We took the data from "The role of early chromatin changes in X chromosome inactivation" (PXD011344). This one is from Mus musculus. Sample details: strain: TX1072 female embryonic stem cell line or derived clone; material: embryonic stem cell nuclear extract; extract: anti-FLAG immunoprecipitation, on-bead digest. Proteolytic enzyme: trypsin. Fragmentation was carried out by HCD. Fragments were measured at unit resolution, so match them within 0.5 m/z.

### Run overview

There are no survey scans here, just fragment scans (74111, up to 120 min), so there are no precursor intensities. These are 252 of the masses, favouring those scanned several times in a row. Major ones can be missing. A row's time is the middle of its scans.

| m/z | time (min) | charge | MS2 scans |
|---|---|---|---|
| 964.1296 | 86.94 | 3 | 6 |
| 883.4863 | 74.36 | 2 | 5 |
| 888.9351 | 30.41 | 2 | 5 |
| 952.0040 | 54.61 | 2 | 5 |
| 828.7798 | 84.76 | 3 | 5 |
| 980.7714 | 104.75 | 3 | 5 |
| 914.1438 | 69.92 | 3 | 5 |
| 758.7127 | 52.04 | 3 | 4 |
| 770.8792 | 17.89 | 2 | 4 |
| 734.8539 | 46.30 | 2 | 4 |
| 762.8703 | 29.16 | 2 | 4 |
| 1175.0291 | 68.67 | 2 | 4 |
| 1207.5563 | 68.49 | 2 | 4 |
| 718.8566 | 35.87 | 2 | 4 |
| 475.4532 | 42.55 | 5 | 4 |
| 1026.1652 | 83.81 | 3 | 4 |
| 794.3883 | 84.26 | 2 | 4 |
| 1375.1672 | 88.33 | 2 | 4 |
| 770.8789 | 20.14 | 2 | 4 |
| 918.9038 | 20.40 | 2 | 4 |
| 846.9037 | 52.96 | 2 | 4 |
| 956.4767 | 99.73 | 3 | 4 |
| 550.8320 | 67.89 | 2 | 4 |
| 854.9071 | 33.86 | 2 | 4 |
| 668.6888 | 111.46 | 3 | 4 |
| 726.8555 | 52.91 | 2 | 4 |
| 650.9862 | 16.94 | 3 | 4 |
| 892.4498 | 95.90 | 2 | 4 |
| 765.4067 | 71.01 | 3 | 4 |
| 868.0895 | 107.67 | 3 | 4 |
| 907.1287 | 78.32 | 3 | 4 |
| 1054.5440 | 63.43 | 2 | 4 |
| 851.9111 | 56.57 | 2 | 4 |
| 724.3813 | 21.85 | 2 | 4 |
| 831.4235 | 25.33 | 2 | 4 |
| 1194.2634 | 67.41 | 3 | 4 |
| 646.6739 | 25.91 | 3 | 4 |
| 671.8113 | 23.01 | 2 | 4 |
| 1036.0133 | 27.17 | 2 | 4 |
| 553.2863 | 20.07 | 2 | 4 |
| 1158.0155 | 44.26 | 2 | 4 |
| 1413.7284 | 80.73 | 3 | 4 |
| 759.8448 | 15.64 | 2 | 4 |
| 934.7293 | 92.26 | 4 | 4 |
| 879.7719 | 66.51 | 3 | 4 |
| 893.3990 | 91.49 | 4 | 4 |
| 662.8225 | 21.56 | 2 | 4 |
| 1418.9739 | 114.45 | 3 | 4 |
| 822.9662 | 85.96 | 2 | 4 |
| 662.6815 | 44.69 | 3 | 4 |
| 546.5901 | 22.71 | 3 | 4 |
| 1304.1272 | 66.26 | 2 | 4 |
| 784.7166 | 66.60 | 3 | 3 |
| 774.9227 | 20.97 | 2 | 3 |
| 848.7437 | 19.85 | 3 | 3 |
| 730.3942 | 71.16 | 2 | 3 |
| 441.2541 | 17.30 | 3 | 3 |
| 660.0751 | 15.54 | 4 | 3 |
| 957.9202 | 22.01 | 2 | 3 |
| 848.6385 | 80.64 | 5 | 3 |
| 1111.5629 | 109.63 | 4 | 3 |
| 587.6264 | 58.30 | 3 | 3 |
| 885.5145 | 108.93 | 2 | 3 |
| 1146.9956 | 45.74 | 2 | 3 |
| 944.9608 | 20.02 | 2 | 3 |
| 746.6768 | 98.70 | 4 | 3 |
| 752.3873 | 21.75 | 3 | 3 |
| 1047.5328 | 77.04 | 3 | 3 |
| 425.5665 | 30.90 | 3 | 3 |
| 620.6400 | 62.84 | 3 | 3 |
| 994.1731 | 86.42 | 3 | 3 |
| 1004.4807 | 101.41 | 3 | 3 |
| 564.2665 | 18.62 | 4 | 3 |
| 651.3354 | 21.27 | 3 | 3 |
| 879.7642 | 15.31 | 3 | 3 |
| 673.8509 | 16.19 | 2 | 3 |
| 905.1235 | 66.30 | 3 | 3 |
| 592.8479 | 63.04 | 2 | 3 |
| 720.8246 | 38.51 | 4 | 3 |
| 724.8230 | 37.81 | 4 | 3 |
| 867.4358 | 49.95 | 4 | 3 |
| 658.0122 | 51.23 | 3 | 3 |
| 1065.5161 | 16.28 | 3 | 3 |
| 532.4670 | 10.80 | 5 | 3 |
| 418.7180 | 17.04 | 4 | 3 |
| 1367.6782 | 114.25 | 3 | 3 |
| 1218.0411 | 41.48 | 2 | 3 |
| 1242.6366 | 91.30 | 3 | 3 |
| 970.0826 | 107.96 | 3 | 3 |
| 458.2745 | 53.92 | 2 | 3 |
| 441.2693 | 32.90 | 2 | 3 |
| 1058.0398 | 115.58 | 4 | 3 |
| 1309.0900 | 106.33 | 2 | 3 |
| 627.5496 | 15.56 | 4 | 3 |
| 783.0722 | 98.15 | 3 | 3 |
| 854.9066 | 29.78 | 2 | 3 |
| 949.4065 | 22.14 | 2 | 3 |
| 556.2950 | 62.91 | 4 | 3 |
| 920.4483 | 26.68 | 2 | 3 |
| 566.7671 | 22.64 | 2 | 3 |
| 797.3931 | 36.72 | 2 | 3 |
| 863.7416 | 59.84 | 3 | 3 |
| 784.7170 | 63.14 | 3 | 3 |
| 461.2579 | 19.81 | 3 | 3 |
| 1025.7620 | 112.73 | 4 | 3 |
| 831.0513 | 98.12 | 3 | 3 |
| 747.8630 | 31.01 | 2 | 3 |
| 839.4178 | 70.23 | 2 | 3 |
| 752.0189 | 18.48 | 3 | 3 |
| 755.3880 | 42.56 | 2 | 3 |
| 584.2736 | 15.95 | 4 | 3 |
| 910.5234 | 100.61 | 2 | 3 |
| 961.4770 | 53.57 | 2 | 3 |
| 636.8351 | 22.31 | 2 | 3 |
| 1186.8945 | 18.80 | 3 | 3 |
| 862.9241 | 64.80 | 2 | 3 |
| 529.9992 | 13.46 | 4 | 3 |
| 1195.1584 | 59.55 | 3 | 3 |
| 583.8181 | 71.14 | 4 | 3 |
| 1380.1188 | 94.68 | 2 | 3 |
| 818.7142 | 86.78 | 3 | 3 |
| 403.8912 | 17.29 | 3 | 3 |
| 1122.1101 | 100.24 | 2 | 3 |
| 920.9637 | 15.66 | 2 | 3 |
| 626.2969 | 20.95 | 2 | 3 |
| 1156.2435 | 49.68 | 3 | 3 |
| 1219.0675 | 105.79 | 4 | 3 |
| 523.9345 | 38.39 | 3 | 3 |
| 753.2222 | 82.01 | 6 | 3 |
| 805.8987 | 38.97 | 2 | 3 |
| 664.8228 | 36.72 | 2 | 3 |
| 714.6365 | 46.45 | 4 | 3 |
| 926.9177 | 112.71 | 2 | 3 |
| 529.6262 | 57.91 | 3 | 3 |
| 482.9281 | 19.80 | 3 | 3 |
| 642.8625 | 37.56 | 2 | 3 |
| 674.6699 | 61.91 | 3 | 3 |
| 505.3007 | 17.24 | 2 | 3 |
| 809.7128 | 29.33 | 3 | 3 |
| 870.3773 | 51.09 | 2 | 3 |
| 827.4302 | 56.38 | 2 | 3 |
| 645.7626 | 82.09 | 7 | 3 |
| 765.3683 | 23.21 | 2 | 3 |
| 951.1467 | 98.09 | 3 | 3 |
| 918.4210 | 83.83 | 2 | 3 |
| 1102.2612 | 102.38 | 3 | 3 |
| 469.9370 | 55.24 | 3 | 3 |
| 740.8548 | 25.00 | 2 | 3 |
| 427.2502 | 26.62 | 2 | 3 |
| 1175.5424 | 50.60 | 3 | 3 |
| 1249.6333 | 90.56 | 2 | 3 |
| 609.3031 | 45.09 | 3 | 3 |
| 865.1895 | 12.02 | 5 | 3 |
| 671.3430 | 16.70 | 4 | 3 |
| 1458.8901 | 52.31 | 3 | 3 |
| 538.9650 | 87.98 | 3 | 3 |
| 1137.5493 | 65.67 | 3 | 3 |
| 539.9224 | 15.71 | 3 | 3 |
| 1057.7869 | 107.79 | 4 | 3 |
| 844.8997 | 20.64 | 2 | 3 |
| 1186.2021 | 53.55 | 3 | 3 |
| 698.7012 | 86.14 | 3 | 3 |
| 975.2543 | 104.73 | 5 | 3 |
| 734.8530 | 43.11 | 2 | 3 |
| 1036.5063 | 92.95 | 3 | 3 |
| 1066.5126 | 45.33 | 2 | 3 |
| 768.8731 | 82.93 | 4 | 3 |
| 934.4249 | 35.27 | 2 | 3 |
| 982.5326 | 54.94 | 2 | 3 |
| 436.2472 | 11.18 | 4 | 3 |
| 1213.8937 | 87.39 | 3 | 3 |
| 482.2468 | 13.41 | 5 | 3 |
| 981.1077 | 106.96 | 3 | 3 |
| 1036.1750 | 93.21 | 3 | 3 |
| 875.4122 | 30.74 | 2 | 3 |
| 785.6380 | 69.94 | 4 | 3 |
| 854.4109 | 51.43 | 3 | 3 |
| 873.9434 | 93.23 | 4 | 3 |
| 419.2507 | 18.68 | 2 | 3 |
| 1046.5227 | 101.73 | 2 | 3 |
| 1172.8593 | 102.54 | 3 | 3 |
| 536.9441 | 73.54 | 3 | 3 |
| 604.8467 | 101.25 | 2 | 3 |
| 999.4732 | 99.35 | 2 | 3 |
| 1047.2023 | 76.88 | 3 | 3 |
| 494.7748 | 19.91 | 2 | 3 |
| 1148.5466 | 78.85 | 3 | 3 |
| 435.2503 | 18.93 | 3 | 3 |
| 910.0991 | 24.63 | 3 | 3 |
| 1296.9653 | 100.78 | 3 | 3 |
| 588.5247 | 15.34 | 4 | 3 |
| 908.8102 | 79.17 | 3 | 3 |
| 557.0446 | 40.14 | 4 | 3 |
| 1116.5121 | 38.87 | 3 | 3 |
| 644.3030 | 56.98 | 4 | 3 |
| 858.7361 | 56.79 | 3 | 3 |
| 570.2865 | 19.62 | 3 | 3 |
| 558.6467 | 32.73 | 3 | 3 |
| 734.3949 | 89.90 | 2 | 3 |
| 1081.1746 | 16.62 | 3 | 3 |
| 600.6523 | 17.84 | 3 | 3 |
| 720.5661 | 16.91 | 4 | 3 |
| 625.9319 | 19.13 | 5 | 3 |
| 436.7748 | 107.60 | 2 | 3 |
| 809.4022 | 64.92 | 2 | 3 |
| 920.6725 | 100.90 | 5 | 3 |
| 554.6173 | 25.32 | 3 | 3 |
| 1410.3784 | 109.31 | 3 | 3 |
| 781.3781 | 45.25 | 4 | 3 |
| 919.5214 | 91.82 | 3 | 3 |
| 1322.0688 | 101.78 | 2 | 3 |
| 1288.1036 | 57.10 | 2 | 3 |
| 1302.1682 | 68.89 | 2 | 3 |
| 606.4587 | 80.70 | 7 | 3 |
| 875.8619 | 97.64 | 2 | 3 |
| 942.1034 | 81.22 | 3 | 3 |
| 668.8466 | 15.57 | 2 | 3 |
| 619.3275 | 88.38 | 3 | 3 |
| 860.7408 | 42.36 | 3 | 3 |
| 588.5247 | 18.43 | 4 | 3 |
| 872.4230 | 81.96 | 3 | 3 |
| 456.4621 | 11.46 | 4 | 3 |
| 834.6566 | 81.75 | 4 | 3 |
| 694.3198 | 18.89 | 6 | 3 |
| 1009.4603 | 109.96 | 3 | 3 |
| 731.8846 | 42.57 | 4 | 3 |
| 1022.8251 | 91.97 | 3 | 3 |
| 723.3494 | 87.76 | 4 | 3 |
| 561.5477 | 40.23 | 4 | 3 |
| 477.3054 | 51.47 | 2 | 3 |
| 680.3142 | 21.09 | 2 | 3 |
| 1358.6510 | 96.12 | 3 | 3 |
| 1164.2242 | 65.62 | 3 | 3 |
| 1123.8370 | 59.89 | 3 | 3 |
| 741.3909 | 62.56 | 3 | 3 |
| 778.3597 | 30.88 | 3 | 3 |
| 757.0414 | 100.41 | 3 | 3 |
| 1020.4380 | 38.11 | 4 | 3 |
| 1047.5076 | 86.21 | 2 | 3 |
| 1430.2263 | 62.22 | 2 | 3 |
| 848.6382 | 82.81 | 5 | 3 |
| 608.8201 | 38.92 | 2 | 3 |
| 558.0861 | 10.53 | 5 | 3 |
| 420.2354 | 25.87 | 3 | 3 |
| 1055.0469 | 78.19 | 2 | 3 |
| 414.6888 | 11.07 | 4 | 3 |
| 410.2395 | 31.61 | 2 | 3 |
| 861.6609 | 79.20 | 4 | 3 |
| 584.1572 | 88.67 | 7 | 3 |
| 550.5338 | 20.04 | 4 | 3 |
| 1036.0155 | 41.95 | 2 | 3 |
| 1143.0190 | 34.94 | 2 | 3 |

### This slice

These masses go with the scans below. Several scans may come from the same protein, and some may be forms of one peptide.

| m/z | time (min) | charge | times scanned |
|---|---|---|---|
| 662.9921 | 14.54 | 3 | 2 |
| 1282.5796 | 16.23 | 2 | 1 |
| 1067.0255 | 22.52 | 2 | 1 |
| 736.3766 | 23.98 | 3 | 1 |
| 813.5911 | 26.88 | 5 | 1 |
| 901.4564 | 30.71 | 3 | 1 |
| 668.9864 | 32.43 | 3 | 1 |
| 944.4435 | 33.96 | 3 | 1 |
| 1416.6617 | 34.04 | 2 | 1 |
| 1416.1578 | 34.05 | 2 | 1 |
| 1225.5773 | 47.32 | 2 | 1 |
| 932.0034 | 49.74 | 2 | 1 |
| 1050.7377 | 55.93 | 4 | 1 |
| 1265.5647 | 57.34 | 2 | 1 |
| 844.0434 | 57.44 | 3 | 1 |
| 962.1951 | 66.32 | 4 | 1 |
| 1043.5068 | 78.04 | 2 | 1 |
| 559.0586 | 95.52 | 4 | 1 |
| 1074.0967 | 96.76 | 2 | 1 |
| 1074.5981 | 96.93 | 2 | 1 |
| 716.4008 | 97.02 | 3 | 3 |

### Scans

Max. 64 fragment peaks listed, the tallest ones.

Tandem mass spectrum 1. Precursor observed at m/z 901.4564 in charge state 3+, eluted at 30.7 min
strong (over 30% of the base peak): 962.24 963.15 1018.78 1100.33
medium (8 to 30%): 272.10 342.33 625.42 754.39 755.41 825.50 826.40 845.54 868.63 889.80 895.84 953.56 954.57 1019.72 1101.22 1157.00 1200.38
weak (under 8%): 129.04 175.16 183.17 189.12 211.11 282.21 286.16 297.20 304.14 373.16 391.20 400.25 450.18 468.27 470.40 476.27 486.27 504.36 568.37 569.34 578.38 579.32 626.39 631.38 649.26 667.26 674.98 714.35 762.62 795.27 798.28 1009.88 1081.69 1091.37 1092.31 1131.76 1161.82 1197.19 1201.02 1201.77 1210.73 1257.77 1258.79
What each peak is:
175.16 y3 2+ +DSK
714.35 y6 +HVE
962.24 y16 2+
1018.78 y17 2+ +L
1100.33 y18 2+ +Y
1157.00 y19 2+ +L
1200.38 y20 2+ +S
1257.77 y21 2+ +D
189.12 b2 +TS
304.14 b3 +D
391.20 b4 +S
504.36 b5 +L
667.26 b6 +Y
129.04 y1-H2O
825.50 y7-NH3
286.16 b3-H2O
373.16 b4-H2O
486.27 b5-H2O
649.26 b6-H2O
895.84 precursor-H2O 3+
Proposed sequence: TSDSLYLPTIERPHLHQHVEDSK - 90%
Protein: Leucine-rich repeat and calponin homology domain-containing protein 1 (Lrch1, P62046)

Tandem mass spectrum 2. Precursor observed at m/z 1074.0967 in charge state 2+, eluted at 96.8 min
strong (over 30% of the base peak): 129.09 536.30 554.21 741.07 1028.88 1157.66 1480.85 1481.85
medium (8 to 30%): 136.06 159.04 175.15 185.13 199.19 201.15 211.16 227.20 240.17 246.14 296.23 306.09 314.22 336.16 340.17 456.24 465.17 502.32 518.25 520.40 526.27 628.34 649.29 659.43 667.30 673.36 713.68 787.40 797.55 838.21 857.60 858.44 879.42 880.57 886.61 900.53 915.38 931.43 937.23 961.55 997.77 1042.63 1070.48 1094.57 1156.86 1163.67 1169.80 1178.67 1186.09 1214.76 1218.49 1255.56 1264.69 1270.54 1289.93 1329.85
What each peak is:
175.15 y1 +R
659.43 y6
787.40 y7 +Q
900.53 y8 +L
1157.66 y10 +EK
1480.85 y13 +PLI
741.07 y13 2+
797.55 y14 2+ +I
336.16 b3 +TFS
554.21 b5 +FA
667.30 b6 +I
465.17 b4-H2O
536.30 b5-H2O
649.29 b6-H2O
526.27 a5
1481.85 y13 isotope
Proposed sequence: TFSFAIPLIEKLQGGLQER - 99%
Protein: Nucleolar RNA helicase 2 (Ddx21, Q9JIK5)

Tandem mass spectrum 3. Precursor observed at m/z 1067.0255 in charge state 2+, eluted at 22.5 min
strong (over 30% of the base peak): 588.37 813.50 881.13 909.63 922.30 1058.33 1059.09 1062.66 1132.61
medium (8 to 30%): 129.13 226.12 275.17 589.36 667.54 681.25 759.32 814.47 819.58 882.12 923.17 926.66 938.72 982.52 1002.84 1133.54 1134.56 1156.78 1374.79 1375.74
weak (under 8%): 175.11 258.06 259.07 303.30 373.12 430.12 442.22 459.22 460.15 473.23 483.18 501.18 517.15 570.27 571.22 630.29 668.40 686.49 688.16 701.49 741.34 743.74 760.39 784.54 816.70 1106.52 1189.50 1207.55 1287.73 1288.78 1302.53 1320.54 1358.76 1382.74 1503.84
What each peak is:
275.17 y2 +KK
588.37 y5 +PSE
813.50 y7 +PK
926.66 y8 +L
1156.78 y10 +ET
1287.73 y11 +M
1374.79 y12 +S
688.16 y12 2+
1503.84 y13 +E
881.13 y16 2+ +GAE
938.72 y17 2+ +D
258.06 b3 +LGS
373.12 b4 +D
430.12 b5 +G
501.18 b6 +A
630.29 b7 +E
759.32 b8 +E
1106.52 b11 +SME
1207.55 b12 +T
1320.54 b13 +L
129.13 y1-H2O
909.63 y8-NH3
483.18 b6-H2O
741.34 b8-H2O
1189.50 b12-H2O
1302.53 b13-H2O
1058.33 precursor-H2O 2+
589.36 y5 isotope
760.39 b8 isotope
814.47 y7 isotope
1288.78 y11 isotope
Proposed sequence: LGSDGAEESMETLPKPSEKK - 99%
Protein: Nucleolar RNA helicase 2 (Ddx21, Q9JIK5)

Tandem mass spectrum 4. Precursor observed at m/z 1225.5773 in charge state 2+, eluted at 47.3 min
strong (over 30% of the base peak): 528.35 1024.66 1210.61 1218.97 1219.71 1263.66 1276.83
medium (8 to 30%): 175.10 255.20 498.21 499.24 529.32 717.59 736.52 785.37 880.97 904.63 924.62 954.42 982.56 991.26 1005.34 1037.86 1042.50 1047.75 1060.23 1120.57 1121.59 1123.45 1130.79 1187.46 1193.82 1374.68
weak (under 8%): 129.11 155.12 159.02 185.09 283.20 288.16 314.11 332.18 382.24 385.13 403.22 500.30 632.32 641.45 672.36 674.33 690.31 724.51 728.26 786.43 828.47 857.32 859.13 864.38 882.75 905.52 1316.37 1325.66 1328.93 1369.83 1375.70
What each peak is:
528.35 y5
641.45 y6 +L
982.56 y9 +PDE
1263.66 y12 +PPS
632.32 y12 2+
880.97 y17 2+
924.62 y18 2+ +S
1024.66 y20 2+ +PC
1060.23 y21 2+ +A
332.18 b3 +TTE
403.22 b4 +A
690.31 b7 +PCS
1187.46 b12
129.11 y1-H2O
1374.68 y13-NH3
185.09 b2-H2O
314.11 b3-H2O
385.13 b4-H2O
672.36 b7-H2O
1042.50 b11-NH3
175.10 a2
529.32 y5 isotope
1375.70 y13-NH3 isotope
Proposed sequence: TTEAPCSPGSQQPPSPDELPANVK - 90%
Protein: Isoform 1 of Protein scribble homolog (Scrib, Q80U72-1)

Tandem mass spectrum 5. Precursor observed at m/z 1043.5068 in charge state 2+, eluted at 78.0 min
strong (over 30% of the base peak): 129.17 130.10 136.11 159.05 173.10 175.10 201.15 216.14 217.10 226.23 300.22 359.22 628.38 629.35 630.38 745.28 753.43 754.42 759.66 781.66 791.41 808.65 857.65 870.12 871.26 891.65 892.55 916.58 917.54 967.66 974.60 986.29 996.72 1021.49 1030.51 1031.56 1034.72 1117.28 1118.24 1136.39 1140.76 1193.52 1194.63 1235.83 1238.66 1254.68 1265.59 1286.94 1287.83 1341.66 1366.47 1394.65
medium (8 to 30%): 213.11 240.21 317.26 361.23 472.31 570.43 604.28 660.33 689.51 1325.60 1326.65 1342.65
What each peak is:
175.10 y1 +R
917.54 y8
1031.56 y9 +N
1194.63 y10 +Y
1265.59 y11 +A
1394.65 y12 +E
216.14 b2 +QS
1325.60 a12
1034.72 precursor-H2O 2+
136.11 imm(Y)
159.05 imm(W)
Proposed sequence: QSLSYLEAYNPSN[+0.9840]GSWLR - 30%; QSLSYLEAYN[+0.9840]PSNGSWLR - 15%; QSLSYLEAYNPSNGSWLR with an M+1 precursor - 10%
Deamidation and a 13C precursor both add about 1 Da.
Protein: Kelch-like ECH-associated protein 1 (Keap1, Q9Z2X8), if the peptide is right

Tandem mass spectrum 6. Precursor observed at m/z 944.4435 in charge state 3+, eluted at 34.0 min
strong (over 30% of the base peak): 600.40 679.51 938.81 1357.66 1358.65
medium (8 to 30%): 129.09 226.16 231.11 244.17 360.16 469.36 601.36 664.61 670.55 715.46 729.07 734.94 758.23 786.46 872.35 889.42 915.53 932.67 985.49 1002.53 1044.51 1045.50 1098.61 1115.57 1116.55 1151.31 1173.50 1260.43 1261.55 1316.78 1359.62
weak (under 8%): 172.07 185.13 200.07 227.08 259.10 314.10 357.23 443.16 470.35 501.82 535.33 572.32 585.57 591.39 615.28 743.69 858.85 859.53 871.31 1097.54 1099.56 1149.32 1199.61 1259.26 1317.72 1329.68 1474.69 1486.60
What each peak is:
244.17 y2 +PK
469.36 y4 +PK
600.40 y5 +M
715.46 y6 +D
786.46 y7 +A
915.53 y8 +E
1044.51 y9 +E
1173.50 y10 +E
1357.66 y12 +PS
679.51 y12 2+
1486.60 y13 +E
858.85 y15 2+ +TE
1151.31 y20 2+
1259.26 y22 2+ +SE
1316.78 y23 2+ +D
200.07 b2 +QA
889.42 b8
1002.53 b9 +I
501.82 b9 2+
1115.57 b10 +I
1474.69 b13 +TEE
129.09 y1-H2O
226.16 y2-H2O
670.55 y12-H2O 2+
734.94 y13-H2O 2+
615.28 b6-NH3
872.35 b8-NH3
985.49 b9-NH3
1097.54 b10-H2O
1098.61 b10-NH3
1199.61 b11-NH3
664.61 b12-H2O 2+
729.07 b13-H2O 2+
172.07 a2
938.81 precursor-H2O 3+
470.35 y4 isotope
601.36 y5 isotope
1045.50 y9 isotope
1099.56 b10-NH3 isotope
1358.65 y12 isotope
Proposed sequence: QADSETKEIITEEPSEEEADMPKPK - 99%
Protein: Nucleolar RNA helicase 2 (Ddx21, Q9JIK5)

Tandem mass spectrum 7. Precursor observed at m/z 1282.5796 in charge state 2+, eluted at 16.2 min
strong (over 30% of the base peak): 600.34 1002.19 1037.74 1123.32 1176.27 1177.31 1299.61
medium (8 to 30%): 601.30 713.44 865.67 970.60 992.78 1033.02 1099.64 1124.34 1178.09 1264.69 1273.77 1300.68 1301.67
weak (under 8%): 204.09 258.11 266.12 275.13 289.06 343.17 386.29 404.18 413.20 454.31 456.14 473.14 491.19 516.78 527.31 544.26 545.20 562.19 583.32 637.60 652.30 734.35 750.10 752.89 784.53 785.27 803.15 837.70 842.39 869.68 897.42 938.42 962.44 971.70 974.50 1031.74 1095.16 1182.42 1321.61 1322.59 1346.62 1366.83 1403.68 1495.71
What each peak is:
275.13 y2 +QK
404.18 y3 +E
600.34 y5 +PV
713.44 y6 +I
842.39 y7 +E
970.60 y8 +K
1099.64 y9 +E
1002.19 y18 2+
1037.74 y19 2+ +A
1095.16 y20 2+ +D
289.06 b3 +SNS
491.19 b5 +SD
562.19 b6 +A
974.50 b10
258.11 y2-NH3
386.29 y3-H2O
583.32 y5-NH3
473.14 b5-H2O
544.26 b6-H2O
545.20 b6-NH3
1346.62 b14-H2O
1273.77 precursor-H2O 2+
601.30 y5 isotope
971.70 y8 isotope
Proposed sequence: SNSSDAPGEESSSETEKEIPVEQK - 99%
Protein: Nucleolar RNA helicase 2 (Ddx21, Q9JIK5)

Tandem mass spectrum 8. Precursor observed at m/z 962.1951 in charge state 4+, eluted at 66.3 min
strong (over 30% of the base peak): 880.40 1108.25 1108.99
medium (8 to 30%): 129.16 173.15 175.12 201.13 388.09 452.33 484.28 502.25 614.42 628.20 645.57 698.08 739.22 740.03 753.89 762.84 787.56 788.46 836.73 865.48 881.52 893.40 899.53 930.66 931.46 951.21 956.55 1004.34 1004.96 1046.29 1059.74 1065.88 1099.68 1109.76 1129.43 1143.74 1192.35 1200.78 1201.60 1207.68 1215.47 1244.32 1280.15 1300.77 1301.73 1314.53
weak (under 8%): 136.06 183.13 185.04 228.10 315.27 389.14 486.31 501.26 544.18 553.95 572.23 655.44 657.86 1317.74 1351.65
What each peak is:
175.12 y1 +R
486.31 y4 +ACH
787.56 y13 2+
1059.74 y18 2+
1108.25 y19 2+ +P
739.22 y19 3+
1143.74 y20 2+ +A
762.84 y20 3+
1300.77 y23 2+ +SLN
201.13 b2 +LS
502.25 b5 +ATE
183.13 b2-H2O
484.28 b5-H2O
173.15 a2
1200.78 y10 or y21 2+
Proposed sequence: LSATEPSDEDTVSLNAPMSNIVEEDQTIKEDACHR with an M+1 precursor - 85%
Protein: Leucine-rich repeat and calponin homology domain-containing protein 1 (Lrch1, P62046)

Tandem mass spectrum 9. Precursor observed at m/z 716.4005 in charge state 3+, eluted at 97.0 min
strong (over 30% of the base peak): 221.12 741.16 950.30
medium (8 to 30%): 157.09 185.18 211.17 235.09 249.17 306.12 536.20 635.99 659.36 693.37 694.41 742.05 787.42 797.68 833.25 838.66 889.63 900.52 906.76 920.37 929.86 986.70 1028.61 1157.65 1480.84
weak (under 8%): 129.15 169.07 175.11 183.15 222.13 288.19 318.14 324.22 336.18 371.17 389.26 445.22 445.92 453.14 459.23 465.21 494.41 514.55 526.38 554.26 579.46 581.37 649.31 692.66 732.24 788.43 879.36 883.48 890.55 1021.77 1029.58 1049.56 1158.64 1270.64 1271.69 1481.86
Same neutral mass as scan 2, in a different charge state and at about the same time. Recurring here: that scan's y1, y6, y7, y8, y10, y13, y13 2+ and y14 2+.
What each peak is:
175.11 y1 +R
659.36 y6
787.42 y7 +Q
900.52 y8 +L
1028.61 y9 +K
1157.65 y10 +E
579.46 y10 2+
1270.64 y11 +I
635.99 y11 2+
692.66 y12 2+ +L
1480.84 y13 +P
741.16 y13 2+
797.68 y14 2+ +I
833.25 y15 2+ +A
906.76 y16 2+ +F
950.30 y17 2+ +S
249.17 b2 +TF
336.18 b3 +S
554.26 b5 +FA
157.09 y1-H2O
883.48 y8-NH3
318.14 b3-H2O
465.21 b4-H2O
536.20 b5-H2O
649.31 b6-H2O
221.12 a2
788.43 y7 isotope
1029.58 y9 isotope
1158.64 y10 isotope
1271.69 y11 isotope
1481.86 y13 isotope
Proposed sequence: TFSFAIPLIEKLQGGLQER - 99%
Protein: Nucleolar RNA helicase 2 (Ddx21, Q9JIK5)

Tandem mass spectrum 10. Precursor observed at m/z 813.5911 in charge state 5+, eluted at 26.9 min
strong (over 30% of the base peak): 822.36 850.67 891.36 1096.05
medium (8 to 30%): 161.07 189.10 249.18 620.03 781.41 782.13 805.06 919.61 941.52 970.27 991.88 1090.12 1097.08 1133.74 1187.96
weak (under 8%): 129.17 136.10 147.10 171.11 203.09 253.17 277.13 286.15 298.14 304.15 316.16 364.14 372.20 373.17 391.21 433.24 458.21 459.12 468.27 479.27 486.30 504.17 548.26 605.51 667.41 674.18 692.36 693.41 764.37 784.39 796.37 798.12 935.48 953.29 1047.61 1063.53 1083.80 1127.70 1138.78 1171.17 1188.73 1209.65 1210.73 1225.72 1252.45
Against scan 1, this peptide measures about 1361.57 Da heavier. Recurring here: scan 1's b2, b3, b4, b5 and b6.
What each peak is:
147.10 y1 +K
433.24 y4 +NGD
548.26 y5 +D
692.36 y7 +GS
935.48 y10 +SGV
468.27 y10 2+
1252.45 y13 +DSD
970.27 y19 2+
1171.17 y22 2+ +HQH
781.41 y22 3+
991.88 y27 3+
1187.96 y32 3+
189.10 b2 +TS
304.15 b3 +D
391.21 b4 +S
504.17 b5 +L
667.41 b6 +Y
129.17 y1-H2O
171.11 b2-H2O
286.15 b3-H2O
373.17 b4-H2O
486.30 b5-H2O
161.07 a2
136.10 imm(Y)
693.41 y7 isotope
Proposed sequence: TSDSLYLPTIERPHLHQHVEDSKKDSDSGVGSDNGDK - 90%
Protein: Leucine-rich repeat and calponin homology domain-containing protein 1 (Lrch1, P62046)

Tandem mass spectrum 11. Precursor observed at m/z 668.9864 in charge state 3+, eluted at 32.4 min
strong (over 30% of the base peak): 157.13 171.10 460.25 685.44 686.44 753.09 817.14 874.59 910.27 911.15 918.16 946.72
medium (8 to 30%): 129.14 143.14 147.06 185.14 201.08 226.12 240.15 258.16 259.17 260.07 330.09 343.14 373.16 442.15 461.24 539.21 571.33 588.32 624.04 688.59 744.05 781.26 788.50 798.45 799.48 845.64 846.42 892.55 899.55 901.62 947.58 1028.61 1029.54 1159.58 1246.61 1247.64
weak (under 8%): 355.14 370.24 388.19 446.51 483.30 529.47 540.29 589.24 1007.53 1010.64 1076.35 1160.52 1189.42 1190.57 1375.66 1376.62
Compared with scan 3, the neutral mass is about 128.10 Da lighter. Shared peaks include that scan's b3 and b4. Moved by the same mass: that scan's y2 to 147.06 (y1 here), y5 to 460.25 (y4 here), y7 to 685.44 (y6 here), y8 to 798.45 (y7 here), y10 to 1028.61 (y9 here).
What each peak is:
147.06 y1 +K
460.25 y4 +PSE
588.32 y5 +K
685.44 y6 +P
343.14 y6 2+
798.45 y7 +L
899.55 y8 +T
1028.61 y9 +E
1159.58 y10 +M
1246.61 y11 +S
624.04 y11 2+
1375.66 y12 +E
688.59 y12 2+
753.09 y13 2+ +E
788.50 y14 2+ +A
817.14 y15 2+ +G
874.59 y16 2+ +D
918.16 y17 2+ +S
946.72 y18 2+ +G
171.10 b2 +LG
258.16 b3 +S
373.16 b4 +D
846.42 b9
129.14 y1-H2O
1010.64 y9-H2O
744.05 y13-H2O 2+
240.15 b3-H2O
355.14 b4-H2O
483.30 b6-H2O
1189.42 b12-H2O
143.14 a2
571.33 y5-NH3 or y10-H2O 2+
461.24 y4 isotope
686.44 y6 isotope
1029.54 y9 isotope
1160.52 y10 isotope
1190.57 b12-H2O isotope
1247.64 y11 isotope
1376.62 y12 isotope
Proposed sequence: LGSDGAEESMETLPKPSEK - 99%
Protein: Nucleolar RNA helicase 2 (Ddx21, Q9JIK5)

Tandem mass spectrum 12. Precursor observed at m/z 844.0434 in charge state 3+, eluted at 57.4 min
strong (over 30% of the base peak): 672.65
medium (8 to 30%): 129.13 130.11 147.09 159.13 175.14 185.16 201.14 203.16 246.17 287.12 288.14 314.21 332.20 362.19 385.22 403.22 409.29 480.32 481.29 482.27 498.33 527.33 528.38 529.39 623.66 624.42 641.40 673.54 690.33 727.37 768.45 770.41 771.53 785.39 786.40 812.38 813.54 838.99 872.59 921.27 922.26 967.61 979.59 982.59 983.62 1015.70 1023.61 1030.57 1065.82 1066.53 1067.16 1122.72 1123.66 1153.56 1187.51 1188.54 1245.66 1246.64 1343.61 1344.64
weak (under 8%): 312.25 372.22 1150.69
Relative to scan 4, this peptide measures about 79.97 Da heavier. Shared peaks include that scan's b3, b4, b7, b12, y5, y6 and y9. Moved by the same mass, divided by the ion's charge: scan 4's y12 to 1343.61, y12 2+ to 672.65, y17 2+ to 921.27.
What each peak is:
147.09 y1 +K
246.17 y2 +V
528.38 y5 +PAN
641.40 y6 +L
770.41 y7 +E
982.59 y9 +PD
1246.64 y11 +PS[+79.9663]
1343.61 y12 +P
672.65 y12 2+
921.27 y17 2+
203.16 b2 +TT
332.20 b3 +E
403.22 b4 +A
690.33 b7 +PCS
1187.51 b12
129.13 y1-H2O
312.25 y6-H2O 2+
1245.66 y12-H3PO4
185.16 b2-H2O
314.21 b3-H2O
385.22 b4-H2O
175.14 a2
1188.54 b12 isotope
Proposed sequence: TTEAPCSPGSQQPPS[+79.9663]PDELPANVK - 98%
Protein: Isoform 1 of Protein scribble homolog (Scrib, Q80U72-1)

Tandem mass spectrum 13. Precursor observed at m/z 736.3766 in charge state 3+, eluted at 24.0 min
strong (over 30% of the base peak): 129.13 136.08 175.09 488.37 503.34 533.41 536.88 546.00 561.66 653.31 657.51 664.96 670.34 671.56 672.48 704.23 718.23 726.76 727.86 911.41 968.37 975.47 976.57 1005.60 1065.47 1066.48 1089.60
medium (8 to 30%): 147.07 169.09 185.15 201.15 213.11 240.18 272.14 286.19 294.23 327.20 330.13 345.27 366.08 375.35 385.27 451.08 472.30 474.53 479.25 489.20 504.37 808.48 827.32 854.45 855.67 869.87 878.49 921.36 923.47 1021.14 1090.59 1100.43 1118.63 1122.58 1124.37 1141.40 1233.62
What each peak is:
175.09 y1 +R
345.27 y3 +IG
878.49 y8
975.47 y9 +P
488.37 y9 2+
1089.60 y10 +N
294.23 b2 +HR
1005.60 b10
503.34 b10 2+
1118.63 b11 +I
327.20 y3-H2O
976.57 y9 isotope
1090.59 y10 isotope
Proposed sequence: HRPGALTTNGINPDTSTEIGR - 90%
Protein: Isoform 2 of Trafficking protein particle complex subunit 9 (Trappc9, Q3U0M1-2) (or a close relative)

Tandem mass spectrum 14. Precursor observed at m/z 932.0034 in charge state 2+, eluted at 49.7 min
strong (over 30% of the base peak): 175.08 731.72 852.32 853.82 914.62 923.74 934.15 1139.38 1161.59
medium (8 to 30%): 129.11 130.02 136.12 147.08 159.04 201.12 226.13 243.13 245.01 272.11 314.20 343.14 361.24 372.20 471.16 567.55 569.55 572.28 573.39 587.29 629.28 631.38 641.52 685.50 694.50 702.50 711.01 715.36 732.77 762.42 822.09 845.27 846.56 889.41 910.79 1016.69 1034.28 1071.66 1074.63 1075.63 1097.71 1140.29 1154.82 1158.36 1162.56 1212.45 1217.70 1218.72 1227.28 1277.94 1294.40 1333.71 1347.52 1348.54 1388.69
What each peak is:
175.08 y1 +R
631.38 y6
702.50 y7 +A
914.62 y9 +LV
1217.70 y12 +FGV
1388.69 y14 +GN
361.24 b3 +GFR
1161.59 b11
1333.71 b13 +AT
343.14 b3-H2O
629.28 b6-NH3
1162.56 b11 isotope
1218.72 y12 isotope
Proposed sequence: GFRNGNFGVLVATNVAAR - 90%
Protein: Nucleolar RNA helicase 2 (Ddx21, Q9JIK5)

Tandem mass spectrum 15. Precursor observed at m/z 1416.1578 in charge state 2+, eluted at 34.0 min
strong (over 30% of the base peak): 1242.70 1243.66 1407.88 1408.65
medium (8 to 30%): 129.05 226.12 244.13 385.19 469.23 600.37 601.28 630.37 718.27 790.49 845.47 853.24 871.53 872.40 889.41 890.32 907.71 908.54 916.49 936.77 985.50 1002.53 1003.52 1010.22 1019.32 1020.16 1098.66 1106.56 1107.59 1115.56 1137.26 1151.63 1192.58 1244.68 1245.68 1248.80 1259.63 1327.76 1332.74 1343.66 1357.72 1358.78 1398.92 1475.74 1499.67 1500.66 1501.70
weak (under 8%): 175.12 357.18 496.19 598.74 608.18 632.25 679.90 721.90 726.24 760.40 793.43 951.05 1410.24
Same neutral mass as scan 6, at another charge and at about the same time. The peaks in common include that scan's b8, b9, b10, y2, y4, y5 and y12.
What each peak is:
244.13 y2 +PK
469.23 y4 +PK
600.37 y5 +M
1357.72 y12
632.25 b6
760.40 b7 +K
889.41 b8 +E
1002.53 b9 +I
1115.56 b10 +I
129.05 y1-H2O
226.12 y2-H2O
385.19 b4-NH3
871.53 b8-H2O
872.40 b8-NH3
985.50 b9-NH3
1098.66 b10-NH3
601.28 y5 isotope
1003.52 b9 isotope
1358.78 y12 isotope
Proposed sequence: QADSETKEIITEEPSEEEADMPKPK - 90%
Protein: Nucleolar RNA helicase 2 (Ddx21, Q9JIK5)

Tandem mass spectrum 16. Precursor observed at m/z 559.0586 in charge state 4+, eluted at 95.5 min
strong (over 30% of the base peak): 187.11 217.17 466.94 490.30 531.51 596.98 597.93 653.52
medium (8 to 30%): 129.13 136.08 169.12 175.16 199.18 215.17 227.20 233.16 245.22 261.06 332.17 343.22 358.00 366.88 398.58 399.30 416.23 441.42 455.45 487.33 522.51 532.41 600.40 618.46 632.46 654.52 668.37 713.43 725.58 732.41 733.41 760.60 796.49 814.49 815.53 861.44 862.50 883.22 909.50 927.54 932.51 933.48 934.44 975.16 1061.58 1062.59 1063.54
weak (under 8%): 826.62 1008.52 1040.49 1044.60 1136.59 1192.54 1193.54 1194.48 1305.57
What each peak is:
175.16 y1 +R
416.23 y3 +LK
487.33 y4 +A
618.46 y5 +M
732.41 y6 +N
366.88 y6 2+
861.44 y7 +E
932.51 y8 +A
466.94 y8 2+
1061.58 y9 +E
531.51 y9 2+
1192.54 y10 +M
596.98 y10 2+
1305.57 y11 +L
653.52 y11 2+
760.60 y13 2+ +TL
215.17 b2 +TL
343.22 b3 +K
713.43 b6 +EIQ
814.49 b7 +T
927.54 b8 +L
1040.49 b9 +L
399.30 y3-NH3
600.40 y5-H2O
1044.60 y9-NH3
796.49 b7-H2O
187.11 a2
733.41 y6 isotope
815.53 b7 isotope
862.50 y7 isotope
1062.59 y9 isotope
1193.54 y10 isotope
Proposed sequence: TLKEIQTLLMEAENMALKR with an M+1 precursor - 90%
Protein: Centrosome-associated protein ALMS1 (Alms1, Q8K4E0)

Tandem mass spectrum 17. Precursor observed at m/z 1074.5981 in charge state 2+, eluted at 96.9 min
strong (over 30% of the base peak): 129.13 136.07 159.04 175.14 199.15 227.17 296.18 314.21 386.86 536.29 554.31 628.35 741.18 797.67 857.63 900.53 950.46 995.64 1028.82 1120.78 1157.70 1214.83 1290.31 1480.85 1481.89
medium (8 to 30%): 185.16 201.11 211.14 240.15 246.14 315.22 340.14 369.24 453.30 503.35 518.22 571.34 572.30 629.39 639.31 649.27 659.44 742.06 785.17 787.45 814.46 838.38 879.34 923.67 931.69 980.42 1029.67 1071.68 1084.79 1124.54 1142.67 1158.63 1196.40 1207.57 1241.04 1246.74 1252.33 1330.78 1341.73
What each peak is:
175.14 y1 +R
659.44 y6
787.45 y7 +Q
900.53 y8 +L
1028.82 y9 +K
1157.70 y10 +E
1480.85 y13 +PLI
741.18 y13 2+
797.67 y14 2+ +I
950.46 y17 2+ +SFA
554.31 b5
536.29 b5-H2O
649.27 b6-H2O
639.31 a6
1029.67 y9 isotope
1158.63 y10 isotope
1481.89 y13 isotope
Proposed sequence: TFSFAIPLIEKLQGGLQER with an M+1 precursor - 99%
Protein: Nucleolar RNA helicase 2 (Ddx21, Q9JIK5)

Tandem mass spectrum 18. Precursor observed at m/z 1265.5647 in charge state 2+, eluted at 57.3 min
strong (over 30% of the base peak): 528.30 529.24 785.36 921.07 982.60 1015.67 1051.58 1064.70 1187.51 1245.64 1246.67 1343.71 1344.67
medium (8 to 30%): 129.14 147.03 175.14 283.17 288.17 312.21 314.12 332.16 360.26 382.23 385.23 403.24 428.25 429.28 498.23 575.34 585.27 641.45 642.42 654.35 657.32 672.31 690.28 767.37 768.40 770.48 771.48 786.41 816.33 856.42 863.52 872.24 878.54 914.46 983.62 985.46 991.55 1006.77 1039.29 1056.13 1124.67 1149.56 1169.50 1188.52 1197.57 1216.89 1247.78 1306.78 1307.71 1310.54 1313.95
Same neutral mass as scan 12, at another charge and at about the same time. Shared peaks include that scan's b12, y1, y5, y6, y7, y9, y12 and y17 2+.
What each peak is:
147.03 y1 +K
360.26 y3 +NV
528.30 y5 +PA
641.45 y6 +L
770.48 y7 +E
982.60 y9 +PD
1149.56 y10 +S[+79.9663]
1343.71 y12 +PP
921.07 y17 2+
1064.70 y20 2+ +PCS
332.16 b3 +TTE
403.24 b4 +A
690.28 b7 +PCS
1187.51 b12
129.14 y1-H2O
1051.58 y10-H3PO4
1245.64 y12-H3PO4
1015.67 y20-H3PO4 2+
314.12 b3-H2O
385.23 b4-H2O
585.27 b6-H2O
672.31 b7-H2O
1169.50 b12-H2O
175.14 a2
575.34 a6
816.33 a9
1216.89 precursor-H3PO4 2+
529.24 y5 isotope
642.42 y6 isotope
983.62 y9 isotope
1188.52 b12 isotope
1344.67 y12 isotope
Proposed sequence: TTEAPCSPGSQQPPS[+79.9663]PDELPANVK - 95%
Protein: Isoform 1 of Protein scribble homolog (Scrib, Q80U72-1)

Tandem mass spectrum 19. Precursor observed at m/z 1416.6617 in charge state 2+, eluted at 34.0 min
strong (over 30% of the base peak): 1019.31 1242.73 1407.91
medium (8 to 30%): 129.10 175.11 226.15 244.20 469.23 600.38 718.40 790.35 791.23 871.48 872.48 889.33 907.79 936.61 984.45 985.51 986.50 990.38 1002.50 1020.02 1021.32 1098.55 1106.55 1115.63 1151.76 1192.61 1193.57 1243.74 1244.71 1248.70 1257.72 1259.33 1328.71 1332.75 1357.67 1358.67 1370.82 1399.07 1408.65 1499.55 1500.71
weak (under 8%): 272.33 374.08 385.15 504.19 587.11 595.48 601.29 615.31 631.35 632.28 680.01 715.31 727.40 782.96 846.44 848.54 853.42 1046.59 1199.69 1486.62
What each peak is:
244.20 y2 +PK
469.23 y4 +PK
600.38 y5 +M
715.31 y6 +D
1357.67 y12
1486.62 y13 +E
1259.33 y22 2+
632.28 b6
889.33 b8 +KE
1002.50 b9 +I
1115.63 b10 +I
129.10 y1-H2O
226.15 y2-H2O
385.15 b4-NH3
615.31 b6-NH3
871.48 b8-H2O
984.45 b9-H2O
985.51 b9-NH3
1098.55 b10-NH3
1199.69 b11-NH3
1328.71 b12-NH3
374.08 a4
601.29 y5 isotope
986.50 b9-NH3 isotope
1358.67 y12 isotope
Proposed sequence: QADSETKEIITEEPSEEEADMPKPK with an M+1 precursor - 90%
Protein: Nucleolar RNA helicase 2 (Ddx21, Q9JIK5)

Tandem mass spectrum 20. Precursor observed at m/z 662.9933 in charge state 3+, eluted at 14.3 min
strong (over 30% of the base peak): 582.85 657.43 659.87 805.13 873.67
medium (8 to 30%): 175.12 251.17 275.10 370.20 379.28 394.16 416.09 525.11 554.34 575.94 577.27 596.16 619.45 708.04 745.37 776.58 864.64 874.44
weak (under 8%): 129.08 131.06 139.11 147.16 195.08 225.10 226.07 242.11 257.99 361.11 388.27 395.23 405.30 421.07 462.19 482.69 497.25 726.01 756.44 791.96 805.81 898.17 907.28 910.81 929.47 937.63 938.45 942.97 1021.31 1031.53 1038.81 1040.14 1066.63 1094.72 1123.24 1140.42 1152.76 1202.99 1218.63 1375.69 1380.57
What each peak is:
175.12 y1 +R
405.30 y3 +TE
756.44 y6 +LTH
708.04 y11 2+
776.58 y12 2+ +H
805.13 y13 2+ +G
873.67 y14 2+ +H
582.85 y14 3+
937.63 y15 2+ +Q
242.11 b2 +LQ
379.28 b3 +H
1094.72 b9
791.96 b13 2+
907.28 b15 2+ +TE
525.11 y4-NH3
864.64 y14-H2O 2+
619.45 y15-H2O 3+
225.10 b2-NH3
361.11 b3-H2O
898.17 b15-H2O 2+
657.43 precursor-H2O 3+
Proposed sequence: LQHGHSDRYHLTHTER - 99%
Protein: Ott protein (Ott, Q62012)

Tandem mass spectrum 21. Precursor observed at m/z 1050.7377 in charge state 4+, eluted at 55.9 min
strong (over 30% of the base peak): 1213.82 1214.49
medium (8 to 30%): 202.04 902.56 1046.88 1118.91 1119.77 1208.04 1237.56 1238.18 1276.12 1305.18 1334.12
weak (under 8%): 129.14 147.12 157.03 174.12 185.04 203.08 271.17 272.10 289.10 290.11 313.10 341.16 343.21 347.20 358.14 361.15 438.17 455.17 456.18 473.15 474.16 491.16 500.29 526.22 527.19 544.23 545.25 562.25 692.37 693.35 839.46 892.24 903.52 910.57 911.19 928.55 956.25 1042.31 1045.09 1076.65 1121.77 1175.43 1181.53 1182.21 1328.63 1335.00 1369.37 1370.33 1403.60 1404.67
Against scan 7, this peptide measures about 1635.78 Da heavier. Shared peaks include scan 7's b3, b5 and b6.
What each peak is:
147.12 y1 +K
347.20 y3 +TV
692.37 y6 +SEE
902.56 y8 +PI
1118.91 y20 2+
1213.82 y33 3+
1237.56 y34 3+ +A
1334.12 y37 3+ +SSD
202.04 b2 +SN
289.10 b3 +S
491.16 b5 +SD
562.25 b6 +A
185.04 b2-NH3
271.17 b3-H2O
272.10 b3-NH3
358.14 b4-H2O
473.15 b5-H2O
544.23 b6-H2O
1208.04 y33-NH3 3+ or y33-H2O 3+
903.52 y8 isotope
Proposed sequence: SNSSDAPGEESSSETEKEIPVEQKEGAFSNFPISEETVK - 90%
Protein: Nucleolar RNA helicase 2 (Ddx21, Q9JIK5)

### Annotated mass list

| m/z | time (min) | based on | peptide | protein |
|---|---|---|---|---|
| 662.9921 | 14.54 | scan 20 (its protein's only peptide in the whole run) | LQHGHSDRYHLTHTER | Ott (rests on one peptide) |
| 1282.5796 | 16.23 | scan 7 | SNSSDAPGEESSSETEKEIPVEQK | Ddx21 |
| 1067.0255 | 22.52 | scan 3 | LGSDGAEESMETLPKPSEKK | Ddx21 |
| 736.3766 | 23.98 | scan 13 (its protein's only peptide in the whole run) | HRPGALTTNGINPDTSTEIGR | Trappc9 (or a close relative) (rests on one peptide) |
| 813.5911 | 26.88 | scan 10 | TSDSLYLPTIERPHLHQHVEDSKKDSDSGVGSDNGDK | Lrch1 |
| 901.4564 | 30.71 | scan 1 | TSDSLYLPTIERPHLHQHVEDSK | Lrch1 |
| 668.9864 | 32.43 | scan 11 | LGSDGAEESMETLPKPSEK | Ddx21 |
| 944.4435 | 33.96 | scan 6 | QADSETKEIITEEPSEEEADMPKPK | Ddx21 |
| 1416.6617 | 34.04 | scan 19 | QADSETKEIITEEPSEEEADMPKPK with an M+1 precursor | Ddx21 |
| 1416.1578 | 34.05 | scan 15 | QADSETKEIITEEPSEEEADMPKPK | Ddx21 |
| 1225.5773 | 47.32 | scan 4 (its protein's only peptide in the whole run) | TTEAPCSPGSQQPPSPDELPANVK | Scrib (rests on one peptide) |
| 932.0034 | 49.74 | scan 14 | GFRNGNFGVLVATNVAAR | Ddx21 |
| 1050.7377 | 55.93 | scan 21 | SNSSDAPGEESSSETEKEIPVEQKEGAFSNFPISEETVK | Ddx21 |
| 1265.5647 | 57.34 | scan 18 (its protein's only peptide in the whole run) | TTEAPCSPGSQQPPS[+79.9663]PDELPANVK | Scrib (rests on one peptide) |
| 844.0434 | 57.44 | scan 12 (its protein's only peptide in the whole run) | TTEAPCSPGSQQPPS[+79.9663]PDELPANVK | Scrib (rests on one peptide) |
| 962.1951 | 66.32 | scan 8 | LSATEPSDEDTVSLNAPMSNIVEEDQTIKEDACHR with an M+1 precursor | Lrch1 |
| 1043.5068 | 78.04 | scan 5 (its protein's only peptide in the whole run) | QSLSYLEAYNPSN[+0.9840]GSWLR (only a guess) | Keap1, if the peptide is right (rests on one peptide) |
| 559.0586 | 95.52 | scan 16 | TLKEIQTLLMEAENMALKR with an M+1 precursor | Alms1 |
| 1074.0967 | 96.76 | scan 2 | TFSFAIPLIEKLQGGLQER | Ddx21 |
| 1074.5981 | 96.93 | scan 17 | TFSFAIPLIEKLQGGLQER with an M+1 precursor | Ddx21 |
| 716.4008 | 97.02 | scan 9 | TFSFAIPLIEKLQGGLQER | Ddx21 |

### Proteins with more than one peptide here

- Scans 1, 8 and 10: 3 peptides of Leucine-rich repeat and calponin homology domain-containing protein 1 (Lrch1, P62046). These scans cover residues 286-322 and 324-358 of its 709 residues.
- Scans 2, 3, 6, 7, 9, 11, 14, 15, 17, 19 and 21: 7 peptides of Nucleolar RNA helicase 2 (Ddx21, Q9JIK5). These scans cover residues 11-30, 104-128, 233-271, 309-327 and 554-571 of its 851 residues.